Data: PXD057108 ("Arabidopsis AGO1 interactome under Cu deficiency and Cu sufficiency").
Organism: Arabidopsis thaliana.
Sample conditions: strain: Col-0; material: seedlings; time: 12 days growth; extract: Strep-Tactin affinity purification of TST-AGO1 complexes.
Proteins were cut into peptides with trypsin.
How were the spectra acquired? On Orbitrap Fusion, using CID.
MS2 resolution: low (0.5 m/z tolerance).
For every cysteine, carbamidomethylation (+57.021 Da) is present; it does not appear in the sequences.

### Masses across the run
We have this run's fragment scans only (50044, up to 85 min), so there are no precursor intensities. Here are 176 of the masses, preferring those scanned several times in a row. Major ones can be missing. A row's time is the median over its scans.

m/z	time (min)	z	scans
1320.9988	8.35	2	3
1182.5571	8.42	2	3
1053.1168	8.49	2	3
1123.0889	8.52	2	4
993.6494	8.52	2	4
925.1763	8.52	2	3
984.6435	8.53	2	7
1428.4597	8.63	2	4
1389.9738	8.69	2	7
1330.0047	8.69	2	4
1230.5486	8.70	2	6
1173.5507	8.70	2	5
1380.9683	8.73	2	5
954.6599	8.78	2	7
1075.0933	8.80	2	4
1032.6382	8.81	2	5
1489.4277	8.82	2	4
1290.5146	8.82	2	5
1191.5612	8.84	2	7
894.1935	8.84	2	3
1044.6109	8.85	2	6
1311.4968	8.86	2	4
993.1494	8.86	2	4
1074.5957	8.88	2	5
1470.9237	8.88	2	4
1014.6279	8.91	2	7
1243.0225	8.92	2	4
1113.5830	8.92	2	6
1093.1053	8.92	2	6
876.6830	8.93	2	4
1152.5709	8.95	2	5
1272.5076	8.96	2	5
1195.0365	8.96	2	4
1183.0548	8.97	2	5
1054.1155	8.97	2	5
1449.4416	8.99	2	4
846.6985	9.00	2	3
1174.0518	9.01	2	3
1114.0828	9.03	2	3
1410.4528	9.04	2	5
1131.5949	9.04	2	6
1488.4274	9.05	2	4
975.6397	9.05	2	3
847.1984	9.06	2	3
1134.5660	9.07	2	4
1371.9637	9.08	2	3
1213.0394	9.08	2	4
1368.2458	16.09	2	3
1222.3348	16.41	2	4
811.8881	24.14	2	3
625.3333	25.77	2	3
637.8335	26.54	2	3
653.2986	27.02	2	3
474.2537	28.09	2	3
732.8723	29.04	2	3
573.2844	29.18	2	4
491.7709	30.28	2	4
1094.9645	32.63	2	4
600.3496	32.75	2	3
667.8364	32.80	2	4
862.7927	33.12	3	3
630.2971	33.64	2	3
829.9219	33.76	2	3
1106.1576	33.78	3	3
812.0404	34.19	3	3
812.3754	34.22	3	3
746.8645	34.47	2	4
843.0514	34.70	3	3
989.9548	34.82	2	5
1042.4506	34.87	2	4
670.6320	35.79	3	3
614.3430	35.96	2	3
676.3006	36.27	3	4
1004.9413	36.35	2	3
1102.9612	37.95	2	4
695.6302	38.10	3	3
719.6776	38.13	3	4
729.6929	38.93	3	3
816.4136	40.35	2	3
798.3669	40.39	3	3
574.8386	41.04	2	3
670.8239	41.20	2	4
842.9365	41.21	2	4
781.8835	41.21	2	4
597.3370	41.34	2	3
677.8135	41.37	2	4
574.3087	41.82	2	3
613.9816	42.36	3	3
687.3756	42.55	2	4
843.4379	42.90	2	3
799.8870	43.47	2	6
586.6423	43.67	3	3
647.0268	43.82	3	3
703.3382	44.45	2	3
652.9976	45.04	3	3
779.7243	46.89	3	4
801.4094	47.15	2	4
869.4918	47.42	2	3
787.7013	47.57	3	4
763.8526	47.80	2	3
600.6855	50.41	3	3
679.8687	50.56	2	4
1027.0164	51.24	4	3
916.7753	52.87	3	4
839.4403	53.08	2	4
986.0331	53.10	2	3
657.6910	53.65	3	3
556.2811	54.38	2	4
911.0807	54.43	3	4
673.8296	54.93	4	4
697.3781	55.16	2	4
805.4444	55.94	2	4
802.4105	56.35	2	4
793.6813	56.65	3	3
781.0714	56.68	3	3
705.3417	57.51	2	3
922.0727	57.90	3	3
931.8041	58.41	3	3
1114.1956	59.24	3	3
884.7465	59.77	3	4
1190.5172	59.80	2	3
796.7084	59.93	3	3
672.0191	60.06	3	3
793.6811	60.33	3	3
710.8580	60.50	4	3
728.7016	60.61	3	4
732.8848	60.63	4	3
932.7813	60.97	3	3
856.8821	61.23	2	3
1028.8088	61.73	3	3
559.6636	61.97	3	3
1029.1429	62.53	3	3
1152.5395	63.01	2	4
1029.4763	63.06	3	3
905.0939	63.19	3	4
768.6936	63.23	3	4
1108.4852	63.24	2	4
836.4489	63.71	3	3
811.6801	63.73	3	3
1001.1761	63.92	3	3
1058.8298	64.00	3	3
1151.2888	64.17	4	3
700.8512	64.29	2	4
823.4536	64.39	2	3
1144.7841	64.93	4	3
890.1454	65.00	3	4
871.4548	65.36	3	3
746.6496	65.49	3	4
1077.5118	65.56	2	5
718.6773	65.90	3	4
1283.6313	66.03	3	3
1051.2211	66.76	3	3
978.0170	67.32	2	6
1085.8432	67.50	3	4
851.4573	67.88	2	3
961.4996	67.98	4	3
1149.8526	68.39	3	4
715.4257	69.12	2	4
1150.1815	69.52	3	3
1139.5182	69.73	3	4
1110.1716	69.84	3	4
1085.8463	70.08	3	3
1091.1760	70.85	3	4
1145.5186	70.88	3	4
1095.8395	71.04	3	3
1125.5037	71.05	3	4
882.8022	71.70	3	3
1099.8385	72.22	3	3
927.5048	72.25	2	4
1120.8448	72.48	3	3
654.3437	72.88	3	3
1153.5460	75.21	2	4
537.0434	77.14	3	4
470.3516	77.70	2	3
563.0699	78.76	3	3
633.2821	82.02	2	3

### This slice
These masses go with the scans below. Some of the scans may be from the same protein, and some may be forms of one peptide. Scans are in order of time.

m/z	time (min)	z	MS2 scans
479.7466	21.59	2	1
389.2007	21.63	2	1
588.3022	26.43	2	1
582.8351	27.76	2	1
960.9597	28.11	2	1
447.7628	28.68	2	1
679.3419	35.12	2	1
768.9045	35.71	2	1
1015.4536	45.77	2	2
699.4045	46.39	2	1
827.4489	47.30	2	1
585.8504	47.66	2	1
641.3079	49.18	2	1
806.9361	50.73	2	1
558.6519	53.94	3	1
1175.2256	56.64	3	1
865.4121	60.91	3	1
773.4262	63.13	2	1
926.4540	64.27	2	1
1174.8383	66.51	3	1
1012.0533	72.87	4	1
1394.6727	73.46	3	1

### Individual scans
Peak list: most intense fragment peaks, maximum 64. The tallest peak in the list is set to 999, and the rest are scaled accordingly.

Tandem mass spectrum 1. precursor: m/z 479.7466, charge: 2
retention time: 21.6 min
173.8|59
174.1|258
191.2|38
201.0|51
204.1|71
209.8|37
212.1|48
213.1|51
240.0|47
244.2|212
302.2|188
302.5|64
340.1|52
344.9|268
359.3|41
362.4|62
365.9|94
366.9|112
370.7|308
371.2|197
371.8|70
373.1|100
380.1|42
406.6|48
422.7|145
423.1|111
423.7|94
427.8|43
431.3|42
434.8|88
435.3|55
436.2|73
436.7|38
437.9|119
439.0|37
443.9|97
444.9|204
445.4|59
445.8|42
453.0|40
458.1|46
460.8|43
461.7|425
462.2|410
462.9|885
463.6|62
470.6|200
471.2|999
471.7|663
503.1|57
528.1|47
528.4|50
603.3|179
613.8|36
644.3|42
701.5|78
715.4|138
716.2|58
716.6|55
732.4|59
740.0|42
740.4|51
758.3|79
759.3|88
Peptide matches:
#1 ISNSTPDPK, highly likely, 95%
Source protein: RAF-like serine/threonine-protein kinase 24 (RAF24, O64768)
Matched peaks:
173.8|59 ?
174.1|258 ?
191.2|38 ?
201.0|51 b(2)
204.1|71 ?
209.8|37 ?
212.1|48 ?
213.1|51 ?
240.0|47 ?
244.2|212 y(2)
302.2|188 ?
302.5|64 ?
340.1|52 ?
344.9|268 ?
359.3|41 y(3)
362.4|62 ?
365.9|94 ?
366.9|112 ?
370.7|308 ?
371.2|197 ?
371.8|70 ?
373.1|100 ?
380.1|42 ?
406.6|48 ?
422.7|145 ?
423.1|111 ?
423.7|94 ?
427.8|43 ?
431.3|42 ?
434.8|88 ?
435.3|55 ?
436.2|73 ?
436.7|38 ?
437.9|119 ?
439.0|37 ?
443.9|97 ?
444.9|204 ?
445.4|59 ?
445.8|42 ?
453.0|40 ?
458.1|46 ?
460.8|43 ?
461.7|425 ?
462.2|410 ?
462.9|885 ?
463.6|62 ?
470.6|200 ?
471.2|999 prec-18(2+)
471.7|663 prec-17(2+)
503.1|57 b(5)
528.1|47 ?
528.4|50 ?
603.3|179 ?
613.8|36 ?
644.3|42 y(6)
701.5|78 ?
715.4|138 b(7)
716.2|58 b(7)+i
716.6|55 ?
732.4|59 ?
740.0|42 ?
740.4|51 y(7)-18
758.3|79 y(7)
759.3|88 ?

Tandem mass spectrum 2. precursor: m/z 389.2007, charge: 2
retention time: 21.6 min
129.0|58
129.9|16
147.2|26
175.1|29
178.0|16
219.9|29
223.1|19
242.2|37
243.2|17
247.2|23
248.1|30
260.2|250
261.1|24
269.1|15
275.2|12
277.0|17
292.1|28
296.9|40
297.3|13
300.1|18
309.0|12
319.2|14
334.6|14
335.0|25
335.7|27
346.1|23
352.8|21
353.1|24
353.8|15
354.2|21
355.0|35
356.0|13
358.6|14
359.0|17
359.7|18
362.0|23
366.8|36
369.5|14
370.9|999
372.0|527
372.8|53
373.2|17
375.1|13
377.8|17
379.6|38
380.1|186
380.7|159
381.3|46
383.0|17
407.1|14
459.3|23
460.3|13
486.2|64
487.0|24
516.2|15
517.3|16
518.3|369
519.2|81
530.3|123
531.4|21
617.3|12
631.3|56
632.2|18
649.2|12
Peptide matches:
#1 CSAAQLK, highly likely, 85%
#2 other, less likely, 15%
Source protein: Pectin acetylesterase 7 (PAE7, Q940J8)
Matched peaks:
129.0|58 ?
129.9|16 ?
147.2|26 y(1)
175.1|29 ?
178.0|16 ?
219.9|29 ?
223.1|19 ?
242.2|37 y(2)-18
243.2|17 ?
247.2|23 ?
248.1|30 b(2)
260.2|250 y(2)
261.1|24 ?
269.1|15 ?
275.2|12 ?
277.0|17 ?
292.1|28 ?
296.9|40 ?
297.3|13 ?
300.1|18 ?
309.0|12 ?
319.2|14 ?
334.6|14 ?
335.0|25 ?
335.7|27 ?
346.1|23 ?
352.8|21 ?
353.1|24 ?
353.8|15 ?
354.2|21 ?
355.0|35 ?
356.0|13 ?
358.6|14 ?
359.0|17 ?
359.7|18 ?
362.0|23 ?
366.8|36 ?
369.5|14 ?
370.9|999 ?
372.0|527 ?
372.8|53 ?
373.2|17 ?
375.1|13 ?
377.8|17 ?
379.6|38 ?
380.1|186 prec-18(2+)
380.7|159 ?
381.3|46 ?
383.0|17 ?
407.1|14 ?
459.3|23 y(4)
460.3|13 ?
486.2|64 ?
487.0|24 ?
516.2|15 ?
517.3|16 ?
518.3|369 b(5)
519.2|81 b(5)+i
530.3|123 y(5)
531.4|21 y(5)+i
617.3|12 ?
631.3|56 b(6)
632.2|18 b(6)+i
649.2|12 ?

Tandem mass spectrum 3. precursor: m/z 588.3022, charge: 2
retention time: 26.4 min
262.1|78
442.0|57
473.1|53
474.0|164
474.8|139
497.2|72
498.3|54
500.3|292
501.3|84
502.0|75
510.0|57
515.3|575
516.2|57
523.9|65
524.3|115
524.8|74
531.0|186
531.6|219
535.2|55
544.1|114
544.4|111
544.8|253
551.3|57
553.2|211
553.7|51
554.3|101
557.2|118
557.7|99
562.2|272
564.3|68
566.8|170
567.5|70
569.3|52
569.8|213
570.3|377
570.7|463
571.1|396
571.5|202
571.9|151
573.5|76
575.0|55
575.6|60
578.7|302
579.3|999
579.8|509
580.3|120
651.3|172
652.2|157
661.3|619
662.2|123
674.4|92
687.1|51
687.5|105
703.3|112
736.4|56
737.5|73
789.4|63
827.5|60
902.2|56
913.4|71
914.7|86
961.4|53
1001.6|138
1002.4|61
Peptide matches:
#1 SNMRGDQLVR, almost certain, 99%
Source protein: Chaperone protein dnaJ A6, chloroplastic (DJA6, Q9SJZ7)
Matched peaks:
262.1|78 ?
442.0|57 ?
473.1|53 ?
474.0|164 ?
474.8|139 ?
497.2|72 ?
498.3|54 ?
500.3|292 ?
501.3|84 ?
502.0|75 ?
510.0|57 ?
515.3|575 y(4)
516.2|57 y(4)+i
523.9|65 ?
524.3|115 ?
524.8|74 ?
531.0|186 ?
531.6|219 ?
535.2|55 ?
544.1|114 ?
544.4|111 ?
544.8|253 y(9)(2+)
551.3|57 ?
553.2|211 ?
553.7|51 ?
554.3|101 ?
557.2|118 ?
557.7|99 ?
562.2|272 ?
564.3|68 ?
566.8|170 ?
567.5|70 ?
569.3|52 ?
569.8|213 ?
570.3|377 ?
570.7|463 ?
571.1|396 ?
571.5|202 ?
571.9|151 ?
573.5|76 ?
575.0|55 ?
575.6|60 ?
578.7|302 ?
579.3|999 prec-18(2+)
579.8|509 ?
580.3|120 ?
651.3|172 ?
652.2|157 ?
661.3|619 b(6)
662.2|123 b(6)+i
674.4|92 ?
687.1|51 ?
687.5|105 y(6)
703.3|112 ?
736.4|56 ?
737.5|73 ?
789.4|63 b(7)
827.5|60 ?
902.2|56 ?
913.4|71 ?
914.7|86 ?
961.4|53 ?
1001.6|138 b(9)
1002.4|61 b(9)+i

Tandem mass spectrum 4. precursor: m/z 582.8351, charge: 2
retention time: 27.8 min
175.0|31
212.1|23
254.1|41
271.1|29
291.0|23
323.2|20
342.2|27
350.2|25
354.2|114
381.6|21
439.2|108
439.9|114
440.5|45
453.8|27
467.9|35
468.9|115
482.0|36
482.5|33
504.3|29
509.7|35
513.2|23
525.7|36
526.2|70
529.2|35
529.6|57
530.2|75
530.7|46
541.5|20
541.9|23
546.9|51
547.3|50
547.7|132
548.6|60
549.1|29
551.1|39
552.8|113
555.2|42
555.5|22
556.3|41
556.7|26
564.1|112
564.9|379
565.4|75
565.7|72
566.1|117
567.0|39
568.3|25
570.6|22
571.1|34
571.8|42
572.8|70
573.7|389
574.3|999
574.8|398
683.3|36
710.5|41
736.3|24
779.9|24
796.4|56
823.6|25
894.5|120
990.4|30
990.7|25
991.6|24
Peptide matches:
#1 NRALEVIHGR, almost certain, 99%
Source protein: Chlorophyll a-b binding protein 3, chloroplastic (LHCB3, Q9S7M0)
Matched peaks:
175.0|31 y(1)
212.1|23 ?
254.1|41 b(2)-17
271.1|29 b(2)
291.0|23 ?
323.2|20 ?
342.2|27 b(3)
350.2|25 ?
354.2|114 ?
381.6|21 ?
439.2|108 y(8)-18(2+) or y(8)-17(2+)
439.9|114 ?
440.5|45 ?
453.8|27 ?
467.9|35 ?
468.9|115 ?
482.0|36 ?
482.5|33 ?
504.3|29 ?
509.7|35 ?
513.2|23 ?
525.7|36 ?
526.2|70 ?
529.2|35 ?
529.6|57 ?
530.2|75 ?
530.7|46 ?
541.5|20 ?
541.9|23 ?
546.9|51 ?
547.3|50 ?
547.7|132 ?
548.6|60 ?
549.1|29 ?
551.1|39 ?
552.8|113 ?
555.2|42 ?
555.5|22 ?
556.3|41 ?
556.7|26 ?
564.1|112 ?
564.9|379 ?
565.4|75 ?
565.7|72 ?
566.1|117 ?
567.0|39 ?
568.3|25 ?
570.6|22 ?
571.1|34 ?
571.8|42 ?
572.8|70 ?
573.7|389 ?
574.3|999 prec-18(2+)
574.8|398 prec-17(2+)
683.3|36 b(6)
710.5|41 y(6)
736.3|24 ?
779.9|24 ?
796.4|56 b(7)
823.6|25 y(7)
894.5|120 y(8)
990.4|30 ?
990.7|25 b(9)
991.6|24 ?

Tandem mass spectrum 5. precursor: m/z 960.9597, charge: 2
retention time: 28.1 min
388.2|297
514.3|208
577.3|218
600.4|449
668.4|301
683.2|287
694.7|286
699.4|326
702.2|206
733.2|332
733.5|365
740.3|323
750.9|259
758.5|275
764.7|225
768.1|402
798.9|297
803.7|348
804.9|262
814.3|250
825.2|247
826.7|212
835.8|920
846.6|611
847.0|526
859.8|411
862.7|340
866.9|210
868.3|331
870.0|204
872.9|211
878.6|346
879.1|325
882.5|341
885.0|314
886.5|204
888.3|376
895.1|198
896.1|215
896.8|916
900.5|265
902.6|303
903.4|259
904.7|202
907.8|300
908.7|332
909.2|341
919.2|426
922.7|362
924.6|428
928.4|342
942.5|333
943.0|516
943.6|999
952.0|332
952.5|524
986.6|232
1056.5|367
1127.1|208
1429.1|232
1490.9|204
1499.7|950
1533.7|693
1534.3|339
Peptide matches:
#1 SYHPDVNKDAGAEDKFK, almost certain, 99%
Source protein: Uncharacterized protein (C24_LOCUS20762, A0A5S9Y0X2)
Matched peaks:
388.2|297 b(3)
514.3|208 ?
577.3|218 ?
600.4|449 b(5)
668.4|301 ?
683.2|287 ?
694.7|286 ?
699.4|326 b(6)
702.2|206 ?
733.2|332 ?
733.5|365 ?
740.3|323 ?
750.9|259 ?
758.5|275 y(14)-18(2+)
764.7|225 ?
768.1|402 ?
798.9|297 ?
803.7|348 ?
804.9|262 ?
814.3|250 b(15)(2+)
825.2|247 ?
826.7|212 ?
835.8|920 y(15)(2+)
846.6|611 ?
847.0|526 ?
859.8|411 ?
862.7|340 ?
866.9|210 ?
868.3|331 ?
870.0|204 ?
872.9|211 ?
878.6|346 ?
879.1|325 ?
882.5|341 ?
885.0|314 ?
886.5|204 ?
888.3|376 ?
895.1|198 ?
896.1|215 ?
896.8|916 ?
900.5|265 ?
902.6|303 ?
903.4|259 ?
904.7|202 ?
907.8|300 ?
908.7|332 ?
909.2|341 ?
919.2|426 ?
922.7|362 ?
924.6|428 ?
928.4|342 ?
942.5|333 ?
943.0|516 ?
943.6|999 ?
952.0|332 prec-18(2+)
952.5|524 ?
986.6|232 ?
1056.5|367 b(9)
1127.1|208 ?
1429.1|232 ?
1490.9|204 ?
1499.7|950 b(14)
1533.7|693 y(14)
1534.3|339 ?

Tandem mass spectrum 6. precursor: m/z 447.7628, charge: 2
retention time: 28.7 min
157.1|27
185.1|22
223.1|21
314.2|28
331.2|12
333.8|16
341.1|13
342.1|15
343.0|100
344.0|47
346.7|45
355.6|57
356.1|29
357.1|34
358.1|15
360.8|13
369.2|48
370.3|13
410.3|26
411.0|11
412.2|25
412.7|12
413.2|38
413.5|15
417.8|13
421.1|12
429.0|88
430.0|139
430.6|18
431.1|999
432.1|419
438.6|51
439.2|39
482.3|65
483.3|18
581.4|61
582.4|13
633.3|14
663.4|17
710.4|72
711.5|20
Peptide matches:
#1 ALEVIHGR, almost certain, 99%
Source protein: Chlorophyll a-b binding protein 3, chloroplastic (LHCB3, Q9S7M0)
Matched peaks:
157.1|27 ?
185.1|22 b(2)
223.1|21 ?
314.2|28 b(3)
331.2|12 ?
333.8|16 ?
341.1|13 ?
342.1|15 ?
343.0|100 ?
344.0|47 ?
346.7|45 y(6)-18(2+)
355.6|57 y(6)(2+)
356.1|29 ?
357.1|34 ?
358.1|15 ?
360.8|13 ?
369.2|48 y(3)
370.3|13 y(3)+i
410.3|26 ?
411.0|11 ?
412.2|25 y(7)(2+)
412.7|12 ?
413.2|38 b(4)
413.5|15 ?
417.8|13 ?
421.1|12 ?
429.0|88 ?
430.0|139 ?
430.6|18 ?
431.1|999 ?
432.1|419 ?
438.6|51 ?
439.2|39 ?
482.3|65 y(4)
483.3|18 y(4)+i
581.4|61 y(5)
582.4|13 y(5)+i
633.3|14 ?
663.4|17 ?
710.4|72 y(6)
711.5|20 y(6)+i

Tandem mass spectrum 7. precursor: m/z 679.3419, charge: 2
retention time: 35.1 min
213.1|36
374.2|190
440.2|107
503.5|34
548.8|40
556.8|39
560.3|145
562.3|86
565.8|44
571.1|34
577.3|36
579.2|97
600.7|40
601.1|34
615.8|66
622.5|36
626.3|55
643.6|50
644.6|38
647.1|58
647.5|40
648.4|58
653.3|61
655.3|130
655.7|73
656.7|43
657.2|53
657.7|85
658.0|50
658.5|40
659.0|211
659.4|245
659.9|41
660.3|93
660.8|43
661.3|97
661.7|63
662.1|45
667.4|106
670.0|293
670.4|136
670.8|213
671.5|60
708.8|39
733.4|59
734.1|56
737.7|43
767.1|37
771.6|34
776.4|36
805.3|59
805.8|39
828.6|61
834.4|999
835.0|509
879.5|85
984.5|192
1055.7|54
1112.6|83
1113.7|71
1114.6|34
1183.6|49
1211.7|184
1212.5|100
Peptide matches:
#1 SLYDRYGEAGVK, almost certain, 99%
Source protein: Uncharacterized protein (C24_LOCUS20762, A0A5S9Y0X2)
Matched peaks:
213.1|36 ?
374.2|190 y(4)
440.2|107 y(8)(2+)
503.5|34 ?
548.8|40 ?
556.8|39 ?
560.3|145 y(6)
562.3|86 ?
565.8|44 ?
571.1|34 ?
577.3|36 ?
579.2|97 y(10)(2+)
600.7|40 ?
601.1|34 ?
615.8|66 ?
622.5|36 ?
626.3|55 ?
643.6|50 ?
644.6|38 ?
647.1|58 ?
647.5|40 ?
648.4|58 ?
653.3|61 ?
655.3|130 ?
655.7|73 ?
656.7|43 ?
657.2|53 ?
657.7|85 ?
658.0|50 ?
658.5|40 ?
659.0|211 ?
659.4|245 ?
659.9|41 ?
660.3|93 ?
660.8|43 ?
661.3|97 ?
661.7|63 ?
662.1|45 ?
667.4|106 ?
670.0|293 ?
670.4|136 prec-18(2+)
670.8|213 ?
671.5|60 ?
708.8|39 ?
733.4|59 ?
734.1|56 ?
737.7|43 ?
767.1|37 ?
771.6|34 ?
776.4|36 ?
805.3|59 ?
805.8|39 ?
828.6|61 ?
834.4|999 ?
835.0|509 ?
879.5|85 y(8)
984.5|192 b(8)
1055.7|54 b(9)
1112.6|83 b(10)
1113.7|71 b(10)+i
1114.6|34 ?
1183.6|49 a(11)
1211.7|184 b(11)
1212.5|100 b(11)+i

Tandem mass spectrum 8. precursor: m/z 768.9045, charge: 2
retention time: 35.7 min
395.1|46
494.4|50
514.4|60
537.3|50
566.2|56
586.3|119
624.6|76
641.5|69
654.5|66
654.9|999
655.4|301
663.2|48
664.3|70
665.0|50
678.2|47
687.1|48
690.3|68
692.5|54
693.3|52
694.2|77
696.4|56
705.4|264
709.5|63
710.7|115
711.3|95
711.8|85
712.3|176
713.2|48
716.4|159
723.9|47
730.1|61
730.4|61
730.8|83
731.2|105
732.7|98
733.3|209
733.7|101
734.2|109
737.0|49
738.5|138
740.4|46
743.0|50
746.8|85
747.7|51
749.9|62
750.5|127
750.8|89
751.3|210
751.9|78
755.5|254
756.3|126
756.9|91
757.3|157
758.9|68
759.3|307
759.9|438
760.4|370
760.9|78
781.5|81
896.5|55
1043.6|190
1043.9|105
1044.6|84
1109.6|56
Peptide matches:
#1 IDHKFDLMYAKR, almost certain, 99%
Source protein: Tubulin alpha-6 chain (TUBA6, P29511) (or a close relative)
Matched peaks:
395.1|46 ?
494.4|50 b(4)
514.4|60 ?
537.3|50 y(4)
566.2|56 ?
586.3|119 y(9)(2+)
624.6|76 ?
641.5|69 b(5)
654.5|66 ?
654.9|999 y(10)(2+)
655.4|301 ?
663.2|48 ?
664.3|70 ?
665.0|50 ?
678.2|47 ?
687.1|48 ?
690.3|68 ?
692.5|54 ?
693.3|52 ?
694.2|77 ?
696.4|56 ?
705.4|264 ?
709.5|63 ?
710.7|115 ?
711.3|95 ?
711.8|85 ?
712.3|176 ?
713.2|48 ?
716.4|159 ?
723.9|47 ?
730.1|61 ?
730.4|61 ?
730.8|83 ?
731.2|105 ?
732.7|98 ?
733.3|209 ?
733.7|101 ?
734.2|109 ?
737.0|49 ?
738.5|138 ?
740.4|46 ?
743.0|50 ?
746.8|85 ?
747.7|51 ?
749.9|62 ?
750.5|127 ?
750.8|89 ?
751.3|210 ?
751.9|78 ?
755.5|254 ?
756.3|126 b(6)
756.9|91 ?
757.3|157 ?
758.9|68 ?
759.3|307 ?
759.9|438 prec-18(2+)
760.4|370 ?
760.9|78 ?
781.5|81 y(6)
896.5|55 y(7)
1043.6|190 y(8)
1043.9|105 ?
1044.6|84 ?
1109.6|56 ?

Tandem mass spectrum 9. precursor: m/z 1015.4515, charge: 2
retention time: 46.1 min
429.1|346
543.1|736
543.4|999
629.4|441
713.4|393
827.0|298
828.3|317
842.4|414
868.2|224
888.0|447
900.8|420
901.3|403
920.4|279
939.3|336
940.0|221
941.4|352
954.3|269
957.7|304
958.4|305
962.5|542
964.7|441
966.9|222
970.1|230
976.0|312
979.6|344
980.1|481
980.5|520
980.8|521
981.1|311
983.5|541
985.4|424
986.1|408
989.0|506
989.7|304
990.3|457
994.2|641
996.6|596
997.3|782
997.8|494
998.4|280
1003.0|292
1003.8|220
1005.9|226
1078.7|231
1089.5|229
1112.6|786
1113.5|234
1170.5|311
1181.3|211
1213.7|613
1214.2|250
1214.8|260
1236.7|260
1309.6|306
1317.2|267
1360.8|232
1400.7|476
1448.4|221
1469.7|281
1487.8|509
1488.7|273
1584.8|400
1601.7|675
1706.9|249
Peptide matches:
#1 YCDGSSFTGNVEAVNPANK, almost certain, 99%
Source protein: Pectin acetylesterase 7 (PAE7, Q940J8)
Matched peaks:
429.1|346 y(4)
543.1|736 ?
543.4|999 y(5)
629.4|441 ?
713.4|393 y(7)
827.0|298 ?
828.3|317 ?
842.4|414 y(8)
868.2|224 ?
888.0|447 ?
900.8|420 ?
901.3|403 ?
920.4|279 ?
939.3|336 ?
940.0|221 ?
941.4|352 y(9)
954.3|269 ?
957.7|304 ?
958.4|305 ?
962.5|542 ?
964.7|441 ?
966.9|222 ?
970.1|230 ?
976.0|312 ?
979.6|344 ?
980.1|481 ?
980.5|520 ?
980.8|521 ?
981.1|311 ?
983.5|541 ?
985.4|424 ?
986.1|408 ?
989.0|506 ?
989.7|304 ?
990.3|457 ?
994.2|641 ?
996.6|596 ?
997.3|782 ?
997.8|494 ?
998.4|280 ?
1003.0|292 ?
1003.8|220 ?
1005.9|226 ?
1078.7|231 ?
1089.5|229 b(10)
1112.6|786 y(11)
1113.5|234 y(11)+i
1170.5|311 b(11)-18
1181.3|211 ?
1213.7|613 y(12)
1214.2|250 ?
1214.8|260 ?
1236.7|260 ?
1309.6|306 ?
1317.2|267 ?
1360.8|232 y(13)
1400.7|476 ?
1448.4|221 ?
1469.7|281 b(14)-18
1487.8|509 b(14)
1488.7|273 b(14)+i
1584.8|400 ?
1601.7|675 b(15)
1706.9|249 y(17)

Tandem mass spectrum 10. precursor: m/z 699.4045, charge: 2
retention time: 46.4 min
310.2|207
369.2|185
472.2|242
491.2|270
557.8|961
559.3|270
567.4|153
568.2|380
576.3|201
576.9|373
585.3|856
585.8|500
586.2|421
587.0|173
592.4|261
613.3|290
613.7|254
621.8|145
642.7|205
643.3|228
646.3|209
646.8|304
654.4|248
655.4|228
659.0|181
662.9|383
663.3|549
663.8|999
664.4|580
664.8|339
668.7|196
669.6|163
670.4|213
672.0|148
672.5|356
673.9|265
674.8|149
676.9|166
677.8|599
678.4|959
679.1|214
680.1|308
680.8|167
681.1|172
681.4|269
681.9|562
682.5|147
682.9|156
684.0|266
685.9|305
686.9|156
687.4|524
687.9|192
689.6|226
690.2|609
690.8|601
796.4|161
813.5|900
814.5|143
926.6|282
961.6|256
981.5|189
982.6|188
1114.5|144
Peptide matches:
#1 LDQDILSPLAGKK, highly likely, 90%
Source protein: Uncharacterized protein (AN1_LOCUS6532, A0A654EU67)
Matched peaks:
310.2|207 ?
369.2|185 ?
472.2|242 b(4)
491.2|270 ?
557.8|961 ?
559.3|270 ?
567.4|153 ?
568.2|380 ?
576.3|201 ?
576.9|373 ?
585.3|856 b(5)
585.8|500 y(11)(2+)
586.2|421 ?
587.0|173 ?
592.4|261 ?
613.3|290 y(6)
613.7|254 ?
621.8|145 ?
642.7|205 ?
643.3|228 ?
646.3|209 ?
646.8|304 ?
654.4|248 ?
655.4|228 ?
659.0|181 ?
662.9|383 ?
663.3|549 ?
663.8|999 ?
664.4|580 ?
664.8|339 ?
668.7|196 ?
669.6|163 ?
670.4|213 a(6)
672.0|148 ?
672.5|356 ?
673.9|265 ?
674.8|149 ?
676.9|166 ?
677.8|599 ?
678.4|959 ?
679.1|214 ?
680.1|308 ?
680.8|167 ?
681.1|172 ?
681.4|269 b(6)-17
681.9|562 ?
682.5|147 ?
682.9|156 ?
684.0|266 ?
685.9|305 ?
686.9|156 ?
687.4|524 ?
687.9|192 ?
689.6|226 ?
690.2|609 prec-18(2+)
690.8|601 ?
796.4|161 y(8)-17
813.5|900 y(8)
814.5|143 y(8)+i
926.6|282 y(9)
961.6|256 ?
981.5|189 ?
982.6|188 ?
1114.5|144 ?

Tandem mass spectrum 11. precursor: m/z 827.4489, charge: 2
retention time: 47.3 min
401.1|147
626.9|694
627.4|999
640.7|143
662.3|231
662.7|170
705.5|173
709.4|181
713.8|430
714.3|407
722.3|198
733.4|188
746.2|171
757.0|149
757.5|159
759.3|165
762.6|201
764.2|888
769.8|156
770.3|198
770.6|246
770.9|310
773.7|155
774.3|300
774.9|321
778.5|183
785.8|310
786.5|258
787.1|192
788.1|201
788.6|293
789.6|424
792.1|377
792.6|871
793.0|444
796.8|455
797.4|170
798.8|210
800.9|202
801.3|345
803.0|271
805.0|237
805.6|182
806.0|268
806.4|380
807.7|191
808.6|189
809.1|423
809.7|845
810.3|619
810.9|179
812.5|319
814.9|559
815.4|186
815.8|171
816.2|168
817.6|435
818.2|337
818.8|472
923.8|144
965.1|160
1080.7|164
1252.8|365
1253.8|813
Peptide matches:
#1 LFGKQDEYSLQVVK, highly likely, 90%
Source protein: NAD(P)-binding Rossmann-fold superfamily protein (ROQH, F4JSP1)
Matched peaks:
401.1|147 ?
626.9|694 ?
627.4|999 ?
640.7|143 ?
662.3|231 ?
662.7|170 ?
705.5|173 ?
709.4|181 ?
713.8|430 ?
714.3|407 ?
722.3|198 ?
733.4|188 ?
746.2|171 ?
757.0|149 ?
757.5|159 ?
759.3|165 ?
762.6|201 ?
764.2|888 ?
769.8|156 ?
770.3|198 ?
770.6|246 ?
770.9|310 y(13)(2+)
773.7|155 ?
774.3|300 ?
774.9|321 ?
778.5|183 ?
785.8|310 ?
786.5|258 ?
787.1|192 ?
788.1|201 ?
788.6|293 ?
789.6|424 ?
792.1|377 ?
792.6|871 ?
793.0|444 ?
796.8|455 ?
797.4|170 ?
798.8|210 ?
800.9|202 ?
801.3|345 ?
803.0|271 ?
805.0|237 ?
805.6|182 ?
806.0|268 ?
806.4|380 ?
807.7|191 ?
808.6|189 ?
809.1|423 ?
809.7|845 ?
810.3|619 ?
810.9|179 ?
812.5|319 ?
814.9|559 ?
815.4|186 ?
815.8|171 ?
816.2|168 ?
817.6|435 ?
818.2|337 ?
818.8|472 prec-18(2+)
923.8|144 ?
965.1|160 ?
1080.7|164 y(9)
1252.8|365 ?
1253.8|813 ?

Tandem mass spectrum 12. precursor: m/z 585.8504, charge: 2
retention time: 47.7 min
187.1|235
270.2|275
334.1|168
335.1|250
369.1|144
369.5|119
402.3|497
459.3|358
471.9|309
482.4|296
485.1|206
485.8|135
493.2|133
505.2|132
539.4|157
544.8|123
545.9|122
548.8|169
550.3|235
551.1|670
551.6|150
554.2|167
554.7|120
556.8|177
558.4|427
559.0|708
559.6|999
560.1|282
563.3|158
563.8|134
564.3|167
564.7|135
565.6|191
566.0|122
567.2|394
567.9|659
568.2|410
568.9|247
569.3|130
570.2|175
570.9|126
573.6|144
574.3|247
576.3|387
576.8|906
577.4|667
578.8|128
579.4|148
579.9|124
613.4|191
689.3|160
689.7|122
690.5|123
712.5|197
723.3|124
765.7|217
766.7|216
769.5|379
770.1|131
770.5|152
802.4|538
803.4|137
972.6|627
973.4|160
Peptide matches:
#1 VVAVIMVGGPTK, almost certain, 99%
Source protein: Uncharacterized protein (AN1_LOCUS6532, A0A654EU67)
Matched peaks:
187.1|235 ?
270.2|275 b(3)
334.1|168 ?
335.1|250 ?
369.1|144 ?
369.5|119 ?
402.3|497 y(4)
459.3|358 y(5)
471.9|309 ?
482.4|296 b(5)
485.1|206 ?
485.8|135 ?
493.2|133 ?
505.2|132 ?
539.4|157 ?
544.8|123 ?
545.9|122 ?
548.8|169 ?
550.3|235 ?
551.1|670 ?
551.6|150 ?
554.2|167 ?
554.7|120 ?
556.8|177 ?
558.4|427 y(6)
559.0|708 ?
559.6|999 ?
560.1|282 ?
563.3|158 ?
563.8|134 ?
564.3|167 ?
564.7|135 ?
565.6|191 ?
566.0|122 ?
567.2|394 ?
567.9|659 ?
568.2|410 ?
568.9|247 ?
569.3|130 ?
570.2|175 ?
570.9|126 ?
573.6|144 ?
574.3|247 ?
576.3|387 ?
576.8|906 prec-18(2+)
577.4|667 ?
578.8|128 ?
579.4|148 ?
579.9|124 ?
613.4|191 b(6)
689.3|160 y(7)
689.7|122 ?
690.5|123 ?
712.5|197 b(7)
723.3|124 ?
765.7|217 ?
766.7|216 ?
769.5|379 b(8)
770.1|131 ?
770.5|152 ?
802.4|538 y(8)
803.4|137 y(8)+i
972.6|627 y(10)
973.4|160 y(10)+i

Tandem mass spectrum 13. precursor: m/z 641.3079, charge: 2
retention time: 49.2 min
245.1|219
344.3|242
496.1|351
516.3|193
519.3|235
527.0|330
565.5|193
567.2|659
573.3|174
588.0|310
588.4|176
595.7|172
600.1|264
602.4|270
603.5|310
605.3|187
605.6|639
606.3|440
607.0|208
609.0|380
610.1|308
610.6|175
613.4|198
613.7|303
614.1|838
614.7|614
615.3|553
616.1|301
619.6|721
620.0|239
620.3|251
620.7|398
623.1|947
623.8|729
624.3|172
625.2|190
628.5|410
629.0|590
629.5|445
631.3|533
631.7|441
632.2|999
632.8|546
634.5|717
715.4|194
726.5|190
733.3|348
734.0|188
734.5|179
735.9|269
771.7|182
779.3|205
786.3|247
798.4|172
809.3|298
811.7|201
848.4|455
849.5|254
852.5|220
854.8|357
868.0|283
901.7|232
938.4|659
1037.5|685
Peptide matches:
#1 MLVEELADM(ox)SK, almost certain, 99%
Source protein: Uncharacterized protein (C24_LOCUS20762, A0A5S9Y0X2)
Matched peaks:
245.1|219 b(2)
344.3|242 b(3)
496.1|351 y(4)
516.3|193 ?
519.3|235 y(9)(2+)
527.0|330 ?
565.5|193 ?
567.2|659 y(5)
573.3|174 ?
588.0|310 ?
588.4|176 ?
595.7|172 ?
600.1|264 ?
602.4|270 b(5)
603.5|310 ?
605.3|187 ?
605.6|639 ?
606.3|440 ?
607.0|208 ?
609.0|380 ?
610.1|308 ?
610.6|175 ?
613.4|198 ?
613.7|303 ?
614.1|838 ?
614.7|614 ?
615.3|553 ?
616.1|301 ?
619.6|721 ?
620.0|239 ?
620.3|251 ?
620.7|398 ?
623.1|947 ?
623.8|729 ?
624.3|172 ?
625.2|190 ?
628.5|410 ?
629.0|590 ?
629.5|445 ?
631.3|533 ?
631.7|441 ?
632.2|999 prec-18(2+)
632.8|546 ?
634.5|717 ?
715.4|194 b(6)
726.5|190 ?
733.3|348 ?
734.0|188 ?
734.5|179 ?
735.9|269 ?
771.7|182 ?
779.3|205 ?
786.3|247 b(7)
798.4|172 ?
809.3|298 y(7)
811.7|201 ?
848.4|455 ?
849.5|254 ?
852.5|220 ?
854.8|357 ?
868.0|283 ?
901.7|232 ?
938.4|659 y(8)
1037.5|685 y(9)

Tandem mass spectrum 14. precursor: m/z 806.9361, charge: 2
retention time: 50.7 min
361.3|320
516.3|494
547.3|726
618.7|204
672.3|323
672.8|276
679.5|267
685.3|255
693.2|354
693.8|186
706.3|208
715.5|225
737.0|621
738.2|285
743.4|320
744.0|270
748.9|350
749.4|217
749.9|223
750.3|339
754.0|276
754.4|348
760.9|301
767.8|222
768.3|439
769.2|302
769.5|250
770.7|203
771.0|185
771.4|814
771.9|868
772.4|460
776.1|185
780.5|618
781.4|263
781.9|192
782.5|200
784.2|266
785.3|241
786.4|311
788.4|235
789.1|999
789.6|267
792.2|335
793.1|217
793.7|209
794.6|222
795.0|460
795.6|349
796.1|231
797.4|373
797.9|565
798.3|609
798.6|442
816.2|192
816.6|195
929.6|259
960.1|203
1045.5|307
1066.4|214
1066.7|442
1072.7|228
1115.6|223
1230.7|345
Peptide matches:
#1 AVVIGQGDNLVGEVSR, highly likely, 90%
Source protein: NAD(P)-binding Rossmann-fold superfamily protein (ROQH, F4JSP1)
Matched peaks:
361.3|320 y(3)
516.3|494 ?
547.3|726 y(5)
618.7|204 ?
672.3|323 y(13)(2+)
672.8|276 ?
679.5|267 ?
685.3|255 ?
693.2|354 ?
693.8|186 ?
706.3|208 ?
715.5|225 ?
737.0|621 ?
738.2|285 ?
743.4|320 ?
744.0|270 ?
748.9|350 ?
749.4|217 ?
749.9|223 ?
750.3|339 ?
754.0|276 ?
754.4|348 ?
760.9|301 ?
767.8|222 ?
768.3|439 ?
769.2|302 ?
769.5|250 ?
770.7|203 ?
771.0|185 ?
771.4|814 y(15)(2+)
771.9|868 ?
772.4|460 ?
776.1|185 ?
780.5|618 ?
781.4|263 ?
781.9|192 ?
782.5|200 ?
784.2|266 ?
785.3|241 ?
786.4|311 ?
788.4|235 ?
789.1|999 ?
789.6|267 ?
792.2|335 ?
793.1|217 ?
793.7|209 ?
794.6|222 ?
795.0|460 ?
795.6|349 ?
796.1|231 ?
797.4|373 ?
797.9|565 ?
798.3|609 prec-18(2+)
798.6|442 ?
816.2|192 ?
816.6|195 ?
929.6|259 ?
960.1|203 ?
1045.5|307 y(10)
1066.4|214 ?
1066.7|442 b(11)
1072.7|228 ?
1115.6|223 ?
1230.7|345 y(12)

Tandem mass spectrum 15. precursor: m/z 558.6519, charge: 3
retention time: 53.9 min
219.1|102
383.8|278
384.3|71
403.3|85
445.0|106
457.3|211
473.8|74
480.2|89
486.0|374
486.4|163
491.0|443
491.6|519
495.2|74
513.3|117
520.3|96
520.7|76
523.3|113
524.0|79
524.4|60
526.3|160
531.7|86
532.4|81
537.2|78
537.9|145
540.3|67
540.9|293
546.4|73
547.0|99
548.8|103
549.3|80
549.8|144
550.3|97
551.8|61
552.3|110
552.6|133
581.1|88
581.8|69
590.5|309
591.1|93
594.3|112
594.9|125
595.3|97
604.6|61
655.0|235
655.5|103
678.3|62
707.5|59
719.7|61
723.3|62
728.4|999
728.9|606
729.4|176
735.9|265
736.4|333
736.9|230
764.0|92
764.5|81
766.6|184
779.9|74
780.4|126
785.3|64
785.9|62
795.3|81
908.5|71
Peptide matches:
#1 FAFEQTAIPVIPGRK, almost certain, 99%
Source protein: Proline--tRNA ligase, chloroplastic/mitochondrial (OVA6, Q9FYR6)
Matched peaks:
219.1|102 b(2)
383.8|278 y(7)(2+)
384.3|71 ?
403.3|85 ?
445.0|106 ?
457.3|211 y(4)
473.8|74 ?
480.2|89 ?
486.0|374 y(13)(3+)
486.4|163 ?
491.0|443 ?
491.6|519 ?
495.2|74 b(4)
513.3|117 ?
520.3|96 ?
520.7|76 ?
523.3|113 ?
524.0|79 ?
524.4|60 ?
526.3|160 y(10)(2+)
531.7|86 ?
532.4|81 ?
537.2|78 ?
537.9|145 ?
540.3|67 ?
540.9|293 ?
546.4|73 ?
547.0|99 ?
548.8|103 ?
549.3|80 ?
549.8|144 ?
550.3|97 ?
551.8|61 ?
552.3|110 ?
552.6|133 ?
581.1|88 ?
581.8|69 ?
590.5|309 y(11)(2+)
591.1|93 ?
594.3|112 ?
594.9|125 ?
595.3|97 ?
604.6|61 ?
655.0|235 y(12)(2+)
655.5|103 ?
678.3|62 ?
707.5|59 ?
719.7|61 ?
723.3|62 ?
728.4|999 y(13)(2+)
728.9|606 ?
729.4|176 ?
735.9|265 ?
736.4|333 ?
736.9|230 ?
764.0|92 y(14)(2+)
764.5|81 ?
766.6|184 y(7)
779.9|74 ?
780.4|126 ?
785.3|64 ?
785.9|62 ?
795.3|81 b(7)
908.5|71 b(8)

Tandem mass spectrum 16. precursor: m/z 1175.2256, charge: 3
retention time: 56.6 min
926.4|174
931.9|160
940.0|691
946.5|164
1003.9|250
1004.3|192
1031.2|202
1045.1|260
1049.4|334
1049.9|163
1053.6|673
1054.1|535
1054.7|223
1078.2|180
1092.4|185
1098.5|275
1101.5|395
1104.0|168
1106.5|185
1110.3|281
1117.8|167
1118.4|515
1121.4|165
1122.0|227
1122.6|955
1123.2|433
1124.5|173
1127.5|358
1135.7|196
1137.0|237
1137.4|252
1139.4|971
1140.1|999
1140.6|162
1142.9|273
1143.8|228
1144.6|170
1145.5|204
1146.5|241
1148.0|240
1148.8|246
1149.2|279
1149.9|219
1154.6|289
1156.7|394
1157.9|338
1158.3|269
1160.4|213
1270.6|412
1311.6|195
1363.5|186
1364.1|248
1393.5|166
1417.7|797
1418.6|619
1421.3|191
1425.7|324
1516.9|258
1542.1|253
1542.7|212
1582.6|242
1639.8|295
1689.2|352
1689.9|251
Peptide matches:
#1 NVQVVDGSNELRNPENLQVFTDQENCYNVK selected as M+1, less likely, 30%
#2 NVQVVDGSNELRNPENLQ(deam)VFTDQENCYNVK, less likely, 25%
#3 NVQVVDGSNELRNPEN(deam)LQVFTDQENCYNVK, less likely, 10%
#4 NVQVVDGSNELRN(deam)PENLQVFTDQENCYNVK, less likely, 5%
#5 other, less likely, 30%
Source protein: AT2G44210 protein (At2g44210, B9DGK6), if the peptide is right
Matched peaks (top candidate):
926.4|174 y(7)
931.9|160 ?
940.0|691 b(17)(2+)
946.5|164 ?
1003.9|250 ?
1004.3|192 b(18)(2+)
1031.2|202 ?
1045.1|260 ?
1049.4|334 y(17)(2+)
1049.9|163 ?
1053.6|673 b(19)(2+)
1054.1|535 ?
1054.7|223 ?
1078.2|180 ?
1092.4|185 ?
1098.5|275 ?
1101.5|395 ?
1104.0|168 ?
1106.5|185 y(18)(2+)
1110.3|281 ?
1117.8|167 ?
1118.4|515 ?
1121.4|165 ?
1122.0|227 ?
1122.6|955 ?
1123.2|433 ?
1124.5|173 ?
1127.5|358 b(20)(2+)
1135.7|196 ?
1137.0|237 ?
1137.4|252 ?
1139.4|971 ?
1140.1|999 ?
1140.6|162 ?
1142.9|273 ?
1143.8|228 ?
1144.6|170 ?
1145.5|204 ?
1146.5|241 ?
1148.0|240 ?
1148.8|246 ?
1149.2|279 ?
1149.9|219 ?
1154.6|289 ?
1156.7|394 ?
1157.9|338 ?
1158.3|269 ?
1160.4|213 ?
1270.6|412 y(10)
1311.6|195 b(12)
1363.5|186 ?
1364.1|248 ?
1393.5|166 ?
1417.7|797 y(11)
1418.6|619 y(11)+i
1421.3|191 ?
1425.7|324 b(13)
1516.9|258 y(12)
1542.1|253 y(26)(2+)
1542.7|212 ?
1582.6|242 b(27)(2+) or y(27)-18(2+)
1639.8|295 ?
1689.2|352 b(29)(2+)
1689.9|251 ?

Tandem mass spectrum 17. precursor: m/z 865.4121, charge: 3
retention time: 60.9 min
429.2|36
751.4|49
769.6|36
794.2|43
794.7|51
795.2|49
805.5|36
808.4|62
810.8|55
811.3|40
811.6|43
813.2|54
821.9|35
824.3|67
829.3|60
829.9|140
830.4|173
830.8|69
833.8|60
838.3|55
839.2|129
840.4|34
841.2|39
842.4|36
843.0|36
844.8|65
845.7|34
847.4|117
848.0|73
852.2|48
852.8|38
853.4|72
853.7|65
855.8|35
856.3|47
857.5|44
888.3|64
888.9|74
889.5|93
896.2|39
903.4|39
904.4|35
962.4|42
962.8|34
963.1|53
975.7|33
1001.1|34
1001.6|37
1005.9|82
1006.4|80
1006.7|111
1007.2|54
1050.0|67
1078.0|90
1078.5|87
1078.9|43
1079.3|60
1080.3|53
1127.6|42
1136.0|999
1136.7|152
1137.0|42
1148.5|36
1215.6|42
Peptide matches:
#1 YCDGSSFTGNVEAVNPANKLFFR selected as M+1, almost certain, 98%
Source protein: Pectin acetylesterase 7 (PAE7, Q940J8)
Matched peaks:
429.2|36 ?
751.4|49 ?
769.6|36 ?
794.2|43 ?
794.7|51 ?
795.2|49 ?
805.5|36 ?
808.4|62 ?
810.8|55 ?
811.3|40 ?
811.6|43 ?
813.2|54 ?
821.9|35 ?
824.3|67 ?
829.3|60 ?
829.9|140 y(15)-17(2+) or y(15)-18(2+)
830.4|173 ?
830.8|69 ?
833.8|60 ?
838.3|55 ?
839.2|129 ?
840.4|34 ?
841.2|39 ?
842.4|36 ?
843.0|36 ?
844.8|65 ?
845.7|34 ?
847.4|117 ?
848.0|73 ?
852.2|48 ?
852.8|38 ?
853.4|72 ?
853.7|65 ?
855.8|35 ?
856.3|47 ?
857.5|44 ?
888.3|64 ?
888.9|74 ?
889.5|93 y(16)(2+)
896.2|39 ?
903.4|39 ?
904.4|35 ?
962.4|42 ?
962.8|34 ?
963.1|53 ?
975.7|33 ?
1001.1|34 ?
1001.6|37 ?
1005.9|82 y(18)(2+)
1006.4|80 ?
1006.7|111 ?
1007.2|54 ?
1050.0|67 ?
1078.0|90 y(20)(2+)
1078.5|87 ?
1078.9|43 ?
1079.3|60 ?
1080.3|53 ?
1127.6|42 ?
1136.0|999 y(21)(2+)
1136.7|152 b(21)(2+)
1137.0|42 ?
1148.5|36 ?
1215.6|42 y(22)(2+)

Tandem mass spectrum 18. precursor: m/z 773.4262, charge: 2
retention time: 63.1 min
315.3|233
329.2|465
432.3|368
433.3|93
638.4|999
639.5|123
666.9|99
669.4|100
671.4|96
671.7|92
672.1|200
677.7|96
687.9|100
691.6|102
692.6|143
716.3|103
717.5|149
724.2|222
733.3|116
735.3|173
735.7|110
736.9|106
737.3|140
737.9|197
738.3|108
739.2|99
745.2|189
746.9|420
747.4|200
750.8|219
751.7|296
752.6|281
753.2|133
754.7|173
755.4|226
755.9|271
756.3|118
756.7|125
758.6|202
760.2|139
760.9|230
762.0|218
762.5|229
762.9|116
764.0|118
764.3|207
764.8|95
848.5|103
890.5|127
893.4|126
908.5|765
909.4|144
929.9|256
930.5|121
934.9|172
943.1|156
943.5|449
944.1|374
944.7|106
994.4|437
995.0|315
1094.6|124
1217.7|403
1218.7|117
Peptide matches: not identified

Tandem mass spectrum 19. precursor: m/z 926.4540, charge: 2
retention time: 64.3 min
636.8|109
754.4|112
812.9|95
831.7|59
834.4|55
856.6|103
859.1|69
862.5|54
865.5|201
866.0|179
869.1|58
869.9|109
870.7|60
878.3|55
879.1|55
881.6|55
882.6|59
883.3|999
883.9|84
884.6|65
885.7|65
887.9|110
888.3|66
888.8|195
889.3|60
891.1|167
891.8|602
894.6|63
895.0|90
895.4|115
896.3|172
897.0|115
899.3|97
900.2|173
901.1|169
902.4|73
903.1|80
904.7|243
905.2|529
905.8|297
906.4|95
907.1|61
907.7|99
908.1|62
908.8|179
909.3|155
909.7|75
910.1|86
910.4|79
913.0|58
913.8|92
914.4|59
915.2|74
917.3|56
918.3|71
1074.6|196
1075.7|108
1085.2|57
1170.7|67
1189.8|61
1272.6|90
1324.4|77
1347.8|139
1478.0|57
Peptide matches:
#1 TCLMTGNPAEEVAIFAK, highly likely, 90%
Source protein: Proline--tRNA ligase, chloroplastic/mitochondrial (OVA6, Q9FYR6)
Matched peaks:
636.8|109 ?
754.4|112 ?
812.9|95 ?
831.7|59 ?
834.4|55 ?
856.6|103 ?
859.1|69 ?
862.5|54 ?
865.5|201 ?
866.0|179 ?
869.1|58 ?
869.9|109 ?
870.7|60 ?
878.3|55 ?
879.1|55 ?
881.6|55 ?
882.6|59 ?
883.3|999 ?
883.9|84 ?
884.6|65 ?
885.7|65 ?
887.9|110 ?
888.3|66 y(8)-18
888.8|195 ?
889.3|60 ?
891.1|167 ?
891.8|602 ?
894.6|63 ?
895.0|90 ?
895.4|115 ?
896.3|172 ?
897.0|115 ?
899.3|97 ?
900.2|173 ?
901.1|169 ?
902.4|73 ?
903.1|80 ?
904.7|243 ?
905.2|529 ?
905.8|297 ?
906.4|95 ?
907.1|61 ?
907.7|99 ?
908.1|62 ?
908.8|179 ?
909.3|155 ?
909.7|75 ?
910.1|86 ?
910.4|79 ?
913.0|58 ?
913.8|92 ?
914.4|59 ?
915.2|74 ?
917.3|56 ?
918.3|71 ?
1074.6|196 y(10)
1075.7|108 y(10)+i
1085.2|57 ?
1170.7|67 y(11)-18
1189.8|61 ?
1272.6|90 ?
1324.4|77 ?
1347.8|139 ?
1478.0|57 ?

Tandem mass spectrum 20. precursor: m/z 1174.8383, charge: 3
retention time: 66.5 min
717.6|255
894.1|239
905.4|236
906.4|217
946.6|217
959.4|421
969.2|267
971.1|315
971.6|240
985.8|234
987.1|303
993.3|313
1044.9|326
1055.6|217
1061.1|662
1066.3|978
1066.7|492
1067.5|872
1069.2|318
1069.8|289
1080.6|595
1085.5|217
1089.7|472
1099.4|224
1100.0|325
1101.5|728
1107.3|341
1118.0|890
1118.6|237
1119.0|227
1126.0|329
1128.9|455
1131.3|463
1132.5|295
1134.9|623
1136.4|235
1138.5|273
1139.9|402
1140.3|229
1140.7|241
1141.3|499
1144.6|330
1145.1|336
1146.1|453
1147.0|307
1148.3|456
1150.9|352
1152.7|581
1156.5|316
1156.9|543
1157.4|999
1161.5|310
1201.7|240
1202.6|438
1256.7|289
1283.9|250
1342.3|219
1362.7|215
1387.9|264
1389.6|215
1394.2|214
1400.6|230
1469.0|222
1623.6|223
Peptide matches:
#1 TPLGVFQQVMTCSSCNGTGEISTPCGTCSGDGR selected as M+1, about even, 55%
#2 other, about even, 45%
Source protein: Chaperone protein dnaJ A6, chloroplastic (DJA6, Q9SJZ7), if the peptide is right
Matched peaks:
717.6|255 ?
894.1|239 ?
905.4|236 ?
906.4|217 ?
946.6|217 ?
959.4|421 ?
969.2|267 y(9)
971.1|315 ?
971.6|240 ?
985.8|234 ?
987.1|303 ?
993.3|313 y(19)(2+)
1044.9|326 ?
1055.6|217 ?
1061.1|662 ?
1066.3|978 y(10)
1066.7|492 ?
1067.5|872 ?
1069.2|318 ?
1069.8|289 ?
1080.6|595 y(21)(2+)
1085.5|217 ?
1089.7|472 ?
1099.4|224 ?
1100.0|325 ?
1101.5|728 b(10)
1107.3|341 ?
1118.0|890 ?
1118.6|237 ?
1119.0|227 ?
1126.0|329 ?
1128.9|455 ?
1131.3|463 ?
1132.5|295 ?
1134.9|623 b(21)(2+)
1136.4|235 ?
1138.5|273 ?
1139.9|402 ?
1140.3|229 ?
1140.7|241 ?
1141.3|499 ?
1144.6|330 ?
1145.1|336 ?
1146.1|453 ?
1147.0|307 ?
1148.3|456 ?
1150.9|352 ?
1152.7|581 ?
1156.5|316 ?
1156.9|543 ?
1157.4|999 ?
1161.5|310 ?
1201.7|240 ?
1202.6|438 b(11)
1256.7|289 ?
1283.9|250 ?
1342.3|219 ?
1362.7|215 b(12)
1387.9|264 ?
1389.6|215 ?
1394.2|214 ?
1400.6|230 ?
1469.0|222 ?
1623.6|223 ?

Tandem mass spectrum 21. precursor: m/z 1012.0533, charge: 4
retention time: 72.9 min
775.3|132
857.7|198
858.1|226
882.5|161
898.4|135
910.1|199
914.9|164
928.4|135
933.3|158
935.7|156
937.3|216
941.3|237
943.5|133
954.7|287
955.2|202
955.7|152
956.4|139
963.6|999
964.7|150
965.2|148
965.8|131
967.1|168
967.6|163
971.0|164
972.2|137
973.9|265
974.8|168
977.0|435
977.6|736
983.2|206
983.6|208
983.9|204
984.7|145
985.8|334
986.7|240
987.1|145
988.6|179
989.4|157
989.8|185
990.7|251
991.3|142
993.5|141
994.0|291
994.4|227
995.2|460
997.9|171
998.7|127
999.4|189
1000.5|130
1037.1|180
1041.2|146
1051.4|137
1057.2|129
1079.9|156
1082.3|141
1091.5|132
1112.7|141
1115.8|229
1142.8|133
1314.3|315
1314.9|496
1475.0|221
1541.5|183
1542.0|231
Peptide matches:
#1 ISYVDAILGTTLKVPTVDGEVDLKVPAGTQPSTTLVM(ox)AK selected as M+1, more likely than not, 70%
#2 other, less likely, 30%
Source protein: Uncharacterized protein (C24_LOCUS20762, A0A5S9Y0X2), if the peptide is right
Matched peaks:
775.3|132 ?
857.7|198 ?
858.1|226 ?
882.5|161 ?
898.4|135 ?
910.1|199 ?
914.9|164 ?
928.4|135 ?
933.3|158 ?
935.7|156 ?
937.3|216 ?
941.3|237 ?
943.5|133 ?
954.7|287 ?
955.2|202 ?
955.7|152 ?
956.4|139 ?
963.6|999 y(9)
964.7|150 y(9)+i
965.2|148 ?
965.8|131 ?
967.1|168 ?
967.6|163 ?
971.0|164 ?
972.2|137 ?
973.9|265 ?
974.8|168 ?
977.0|435 ?
977.6|736 y(19)-18(2+)
983.2|206 ?
983.6|208 ?
983.9|204 ?
984.7|145 ?
985.8|334 ?
986.7|240 ?
987.1|145 ?
988.6|179 ?
989.4|157 ?
989.8|185 ?
990.7|251 ?
991.3|142 ?
993.5|141 ?
994.0|291 ?
994.4|227 ?
995.2|460 ?
997.9|171 ?
998.7|127 ?
999.4|189 ?
1000.5|130 ?
1037.1|180 b(20)(2+)
1041.2|146 ?
1051.4|137 ?
1057.2|129 ?
1079.9|156 y(21)(2+)
1082.3|141 ?
1091.5|132 y(10)
1112.7|141 ?
1115.8|229 ?
1142.8|133 ?
1314.3|315 b(25)(2+)
1314.9|496 ?
1475.0|221 b(14)
1541.5|183 b(30)(2+)
1542.0|231 ?

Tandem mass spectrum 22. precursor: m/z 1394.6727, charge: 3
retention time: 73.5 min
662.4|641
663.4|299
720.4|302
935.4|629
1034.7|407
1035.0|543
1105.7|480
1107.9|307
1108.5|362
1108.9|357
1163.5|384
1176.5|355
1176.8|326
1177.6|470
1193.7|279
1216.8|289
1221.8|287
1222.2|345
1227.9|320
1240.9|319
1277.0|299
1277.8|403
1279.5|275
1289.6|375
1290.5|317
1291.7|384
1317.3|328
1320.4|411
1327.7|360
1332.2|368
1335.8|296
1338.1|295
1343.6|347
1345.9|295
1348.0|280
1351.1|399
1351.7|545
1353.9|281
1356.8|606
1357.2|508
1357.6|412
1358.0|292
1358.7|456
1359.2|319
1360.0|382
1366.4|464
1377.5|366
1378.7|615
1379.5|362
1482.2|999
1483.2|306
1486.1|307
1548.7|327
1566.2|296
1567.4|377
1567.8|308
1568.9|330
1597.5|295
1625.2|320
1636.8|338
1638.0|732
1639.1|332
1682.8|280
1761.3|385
Peptide matches:
#1 VKYLGPFSVQTPSYLTGEFPGDYGWDTAGLSADPEAFAK, about even, 60%
#2 other, about even, 40%
Source protein: Chlorophyll a-b binding protein 3, chloroplastic (LHCB3, Q9S7M0), if the peptide is right
Matched peaks:
662.4|641 y(6)
663.4|299 y(6)+i
720.4|302 ?
935.4|629 y(9)
1034.7|407 y(20)(2+)
1035.0|543 ?
1105.7|480 y(11)
1107.9|307 ?
1108.5|362 y(21)(2+)
1108.9|357 ?
1163.5|384 ?
1176.5|355 y(12)
1176.8|326 ?
1177.6|470 ?
1193.7|279 ?
1216.8|289 ?
1221.8|287 ?
1222.2|345 ?
1227.9|320 ?
1240.9|319 ?
1277.0|299 ?
1277.8|403 y(13)
1279.5|275 ?
1289.6|375 ?
1290.5|317 ?
1291.7|384 ?
1317.3|328 ?
1320.4|411 ?
1327.7|360 ?
1332.2|368 ?
1335.8|296 ?
1338.1|295 ?
1343.6|347 ?
1345.9|295 ?
1348.0|280 ?
1351.1|399 ?
1351.7|545 ?
1353.9|281 ?
1356.8|606 ?
1357.2|508 ?
1357.6|412 ?
1358.0|292 ?
1358.7|456 ?
1359.2|319 ?
1360.0|382 ?
1366.4|464 ?
1377.5|366 ?
1378.7|615 ?
1379.5|362 ?
1482.2|999 ?
1483.2|306 ?
1486.1|307 ?
1548.7|327 ?
1566.2|296 ?
1567.4|377 ?
1567.8|308 b(14) or b(29)(2+)
1568.9|330 ?
1597.5|295 ?
1625.2|320 ?
1636.8|338 ?
1638.0|732 ?
1639.1|332 ?
1682.8|280 ?
1761.3|385 b(33)(2+)

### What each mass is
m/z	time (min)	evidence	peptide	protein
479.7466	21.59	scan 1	ISNSTPDPK	RAF24
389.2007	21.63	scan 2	CSAAQLK	PAE7
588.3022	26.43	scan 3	SNMRGDQLVR	DJA6
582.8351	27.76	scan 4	NRALEVIHGR	LHCB3
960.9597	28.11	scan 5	SYHPDVNKDAGAEDKFK	Uncharacterized protein (A0A5S9Y0X2)
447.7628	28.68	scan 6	ALEVIHGR	LHCB3
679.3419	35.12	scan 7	SLYDRYGEAGVK	Uncharacterized protein (A0A5S9Y0X2)
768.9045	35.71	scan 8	IDHKFDLMYAKR	TUBA6 (or a close relative)
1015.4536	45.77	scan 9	YCDGSSFTGNVEAVNPANK	PAE7
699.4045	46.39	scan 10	LDQDILSPLAGKK	Uncharacterized protein (A0A654EU67)
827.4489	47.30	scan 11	LFGKQDEYSLQVVK	ROQH
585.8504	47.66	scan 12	VVAVIMVGGPTK	Uncharacterized protein (A0A654EU67)
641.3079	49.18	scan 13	MLVEELADM(ox)SK	Uncharacterized protein (A0A5S9Y0X2)
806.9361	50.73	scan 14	AVVIGQGDNLVGEVSR	ROQH
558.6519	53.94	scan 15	FAFEQTAIPVIPGRK	OVA6
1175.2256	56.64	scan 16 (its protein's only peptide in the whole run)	NVQVVDGSNELRNPENLQVFTDQENCYNVK selected as M+1 (only a guess)	AT2G44210 protein (B9DGK6), if the peptide is right (rests on one peptide)
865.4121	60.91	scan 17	YCDGSSFTGNVEAVNPANKLFFR selected as M+1	PAE7
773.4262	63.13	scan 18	no label	-
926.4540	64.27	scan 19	TCLMTGNPAEEVAIFAK	OVA6
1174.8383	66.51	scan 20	TPLGVFQQVMTCSSCNGTGEISTPCGTCSGDGR selected as M+1 (uncertain)	DJA6, if the peptide is right
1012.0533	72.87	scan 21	ISYVDAILGTTLKVPTVDGEVDLKVPAGTQPSTTLVM(ox)AK selected as M+1 (uncertain)	Uncharacterized protein (A0A5S9Y0X2), if the peptide is right
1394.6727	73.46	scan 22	VKYLGPFSVQTPSYLTGEFPGDYGWDTAGLSADPEAFAK (uncertain)	LHCB3, if the peptide is right

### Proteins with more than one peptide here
- Scans 2, 9 and 17: 3 peptides of Pectin acetylesterase 7 (PAE7, Q940J8). These scans cover residues 120-142 and 296-302 of its 391 residues.
- Scans 4 and 6: 2 peptides of Chlorophyll a-b binding protein 3, chloroplastic (LHCB3, Q9S7M0). These scans cover residues 92-101 of its 265 residues. Scan 22 may belong here too.
- Scans 5, 7 and 13: 3 peptides of Uncharacterized protein (C24_LOCUS20762, A0A5S9Y0X2). These scans cover residues 130-146, 162-173 and 448-458 of its 466 residues. Scan 21 may belong here too.
- Scans 10 and 12: 2 peptides of Uncharacterized protein (AN1_LOCUS6532, A0A654EU67). These scans cover residues 9-20 and 235-247 of its 415 residues.
- Scans 11 and 14: 2 peptides of NAD(P)-binding Rossmann-fold superfamily protein (ROQH, F4JSP1). These scans cover residues 113-126 and 261-276 of its 338 residues.
- Scans 15 and 19: 2 peptides of Proline--tRNA ligase, chloroplastic/mitochondrial (OVA6, Q9FYR6). These scans cover residues 244-258 and 525-541 of its 543 residues.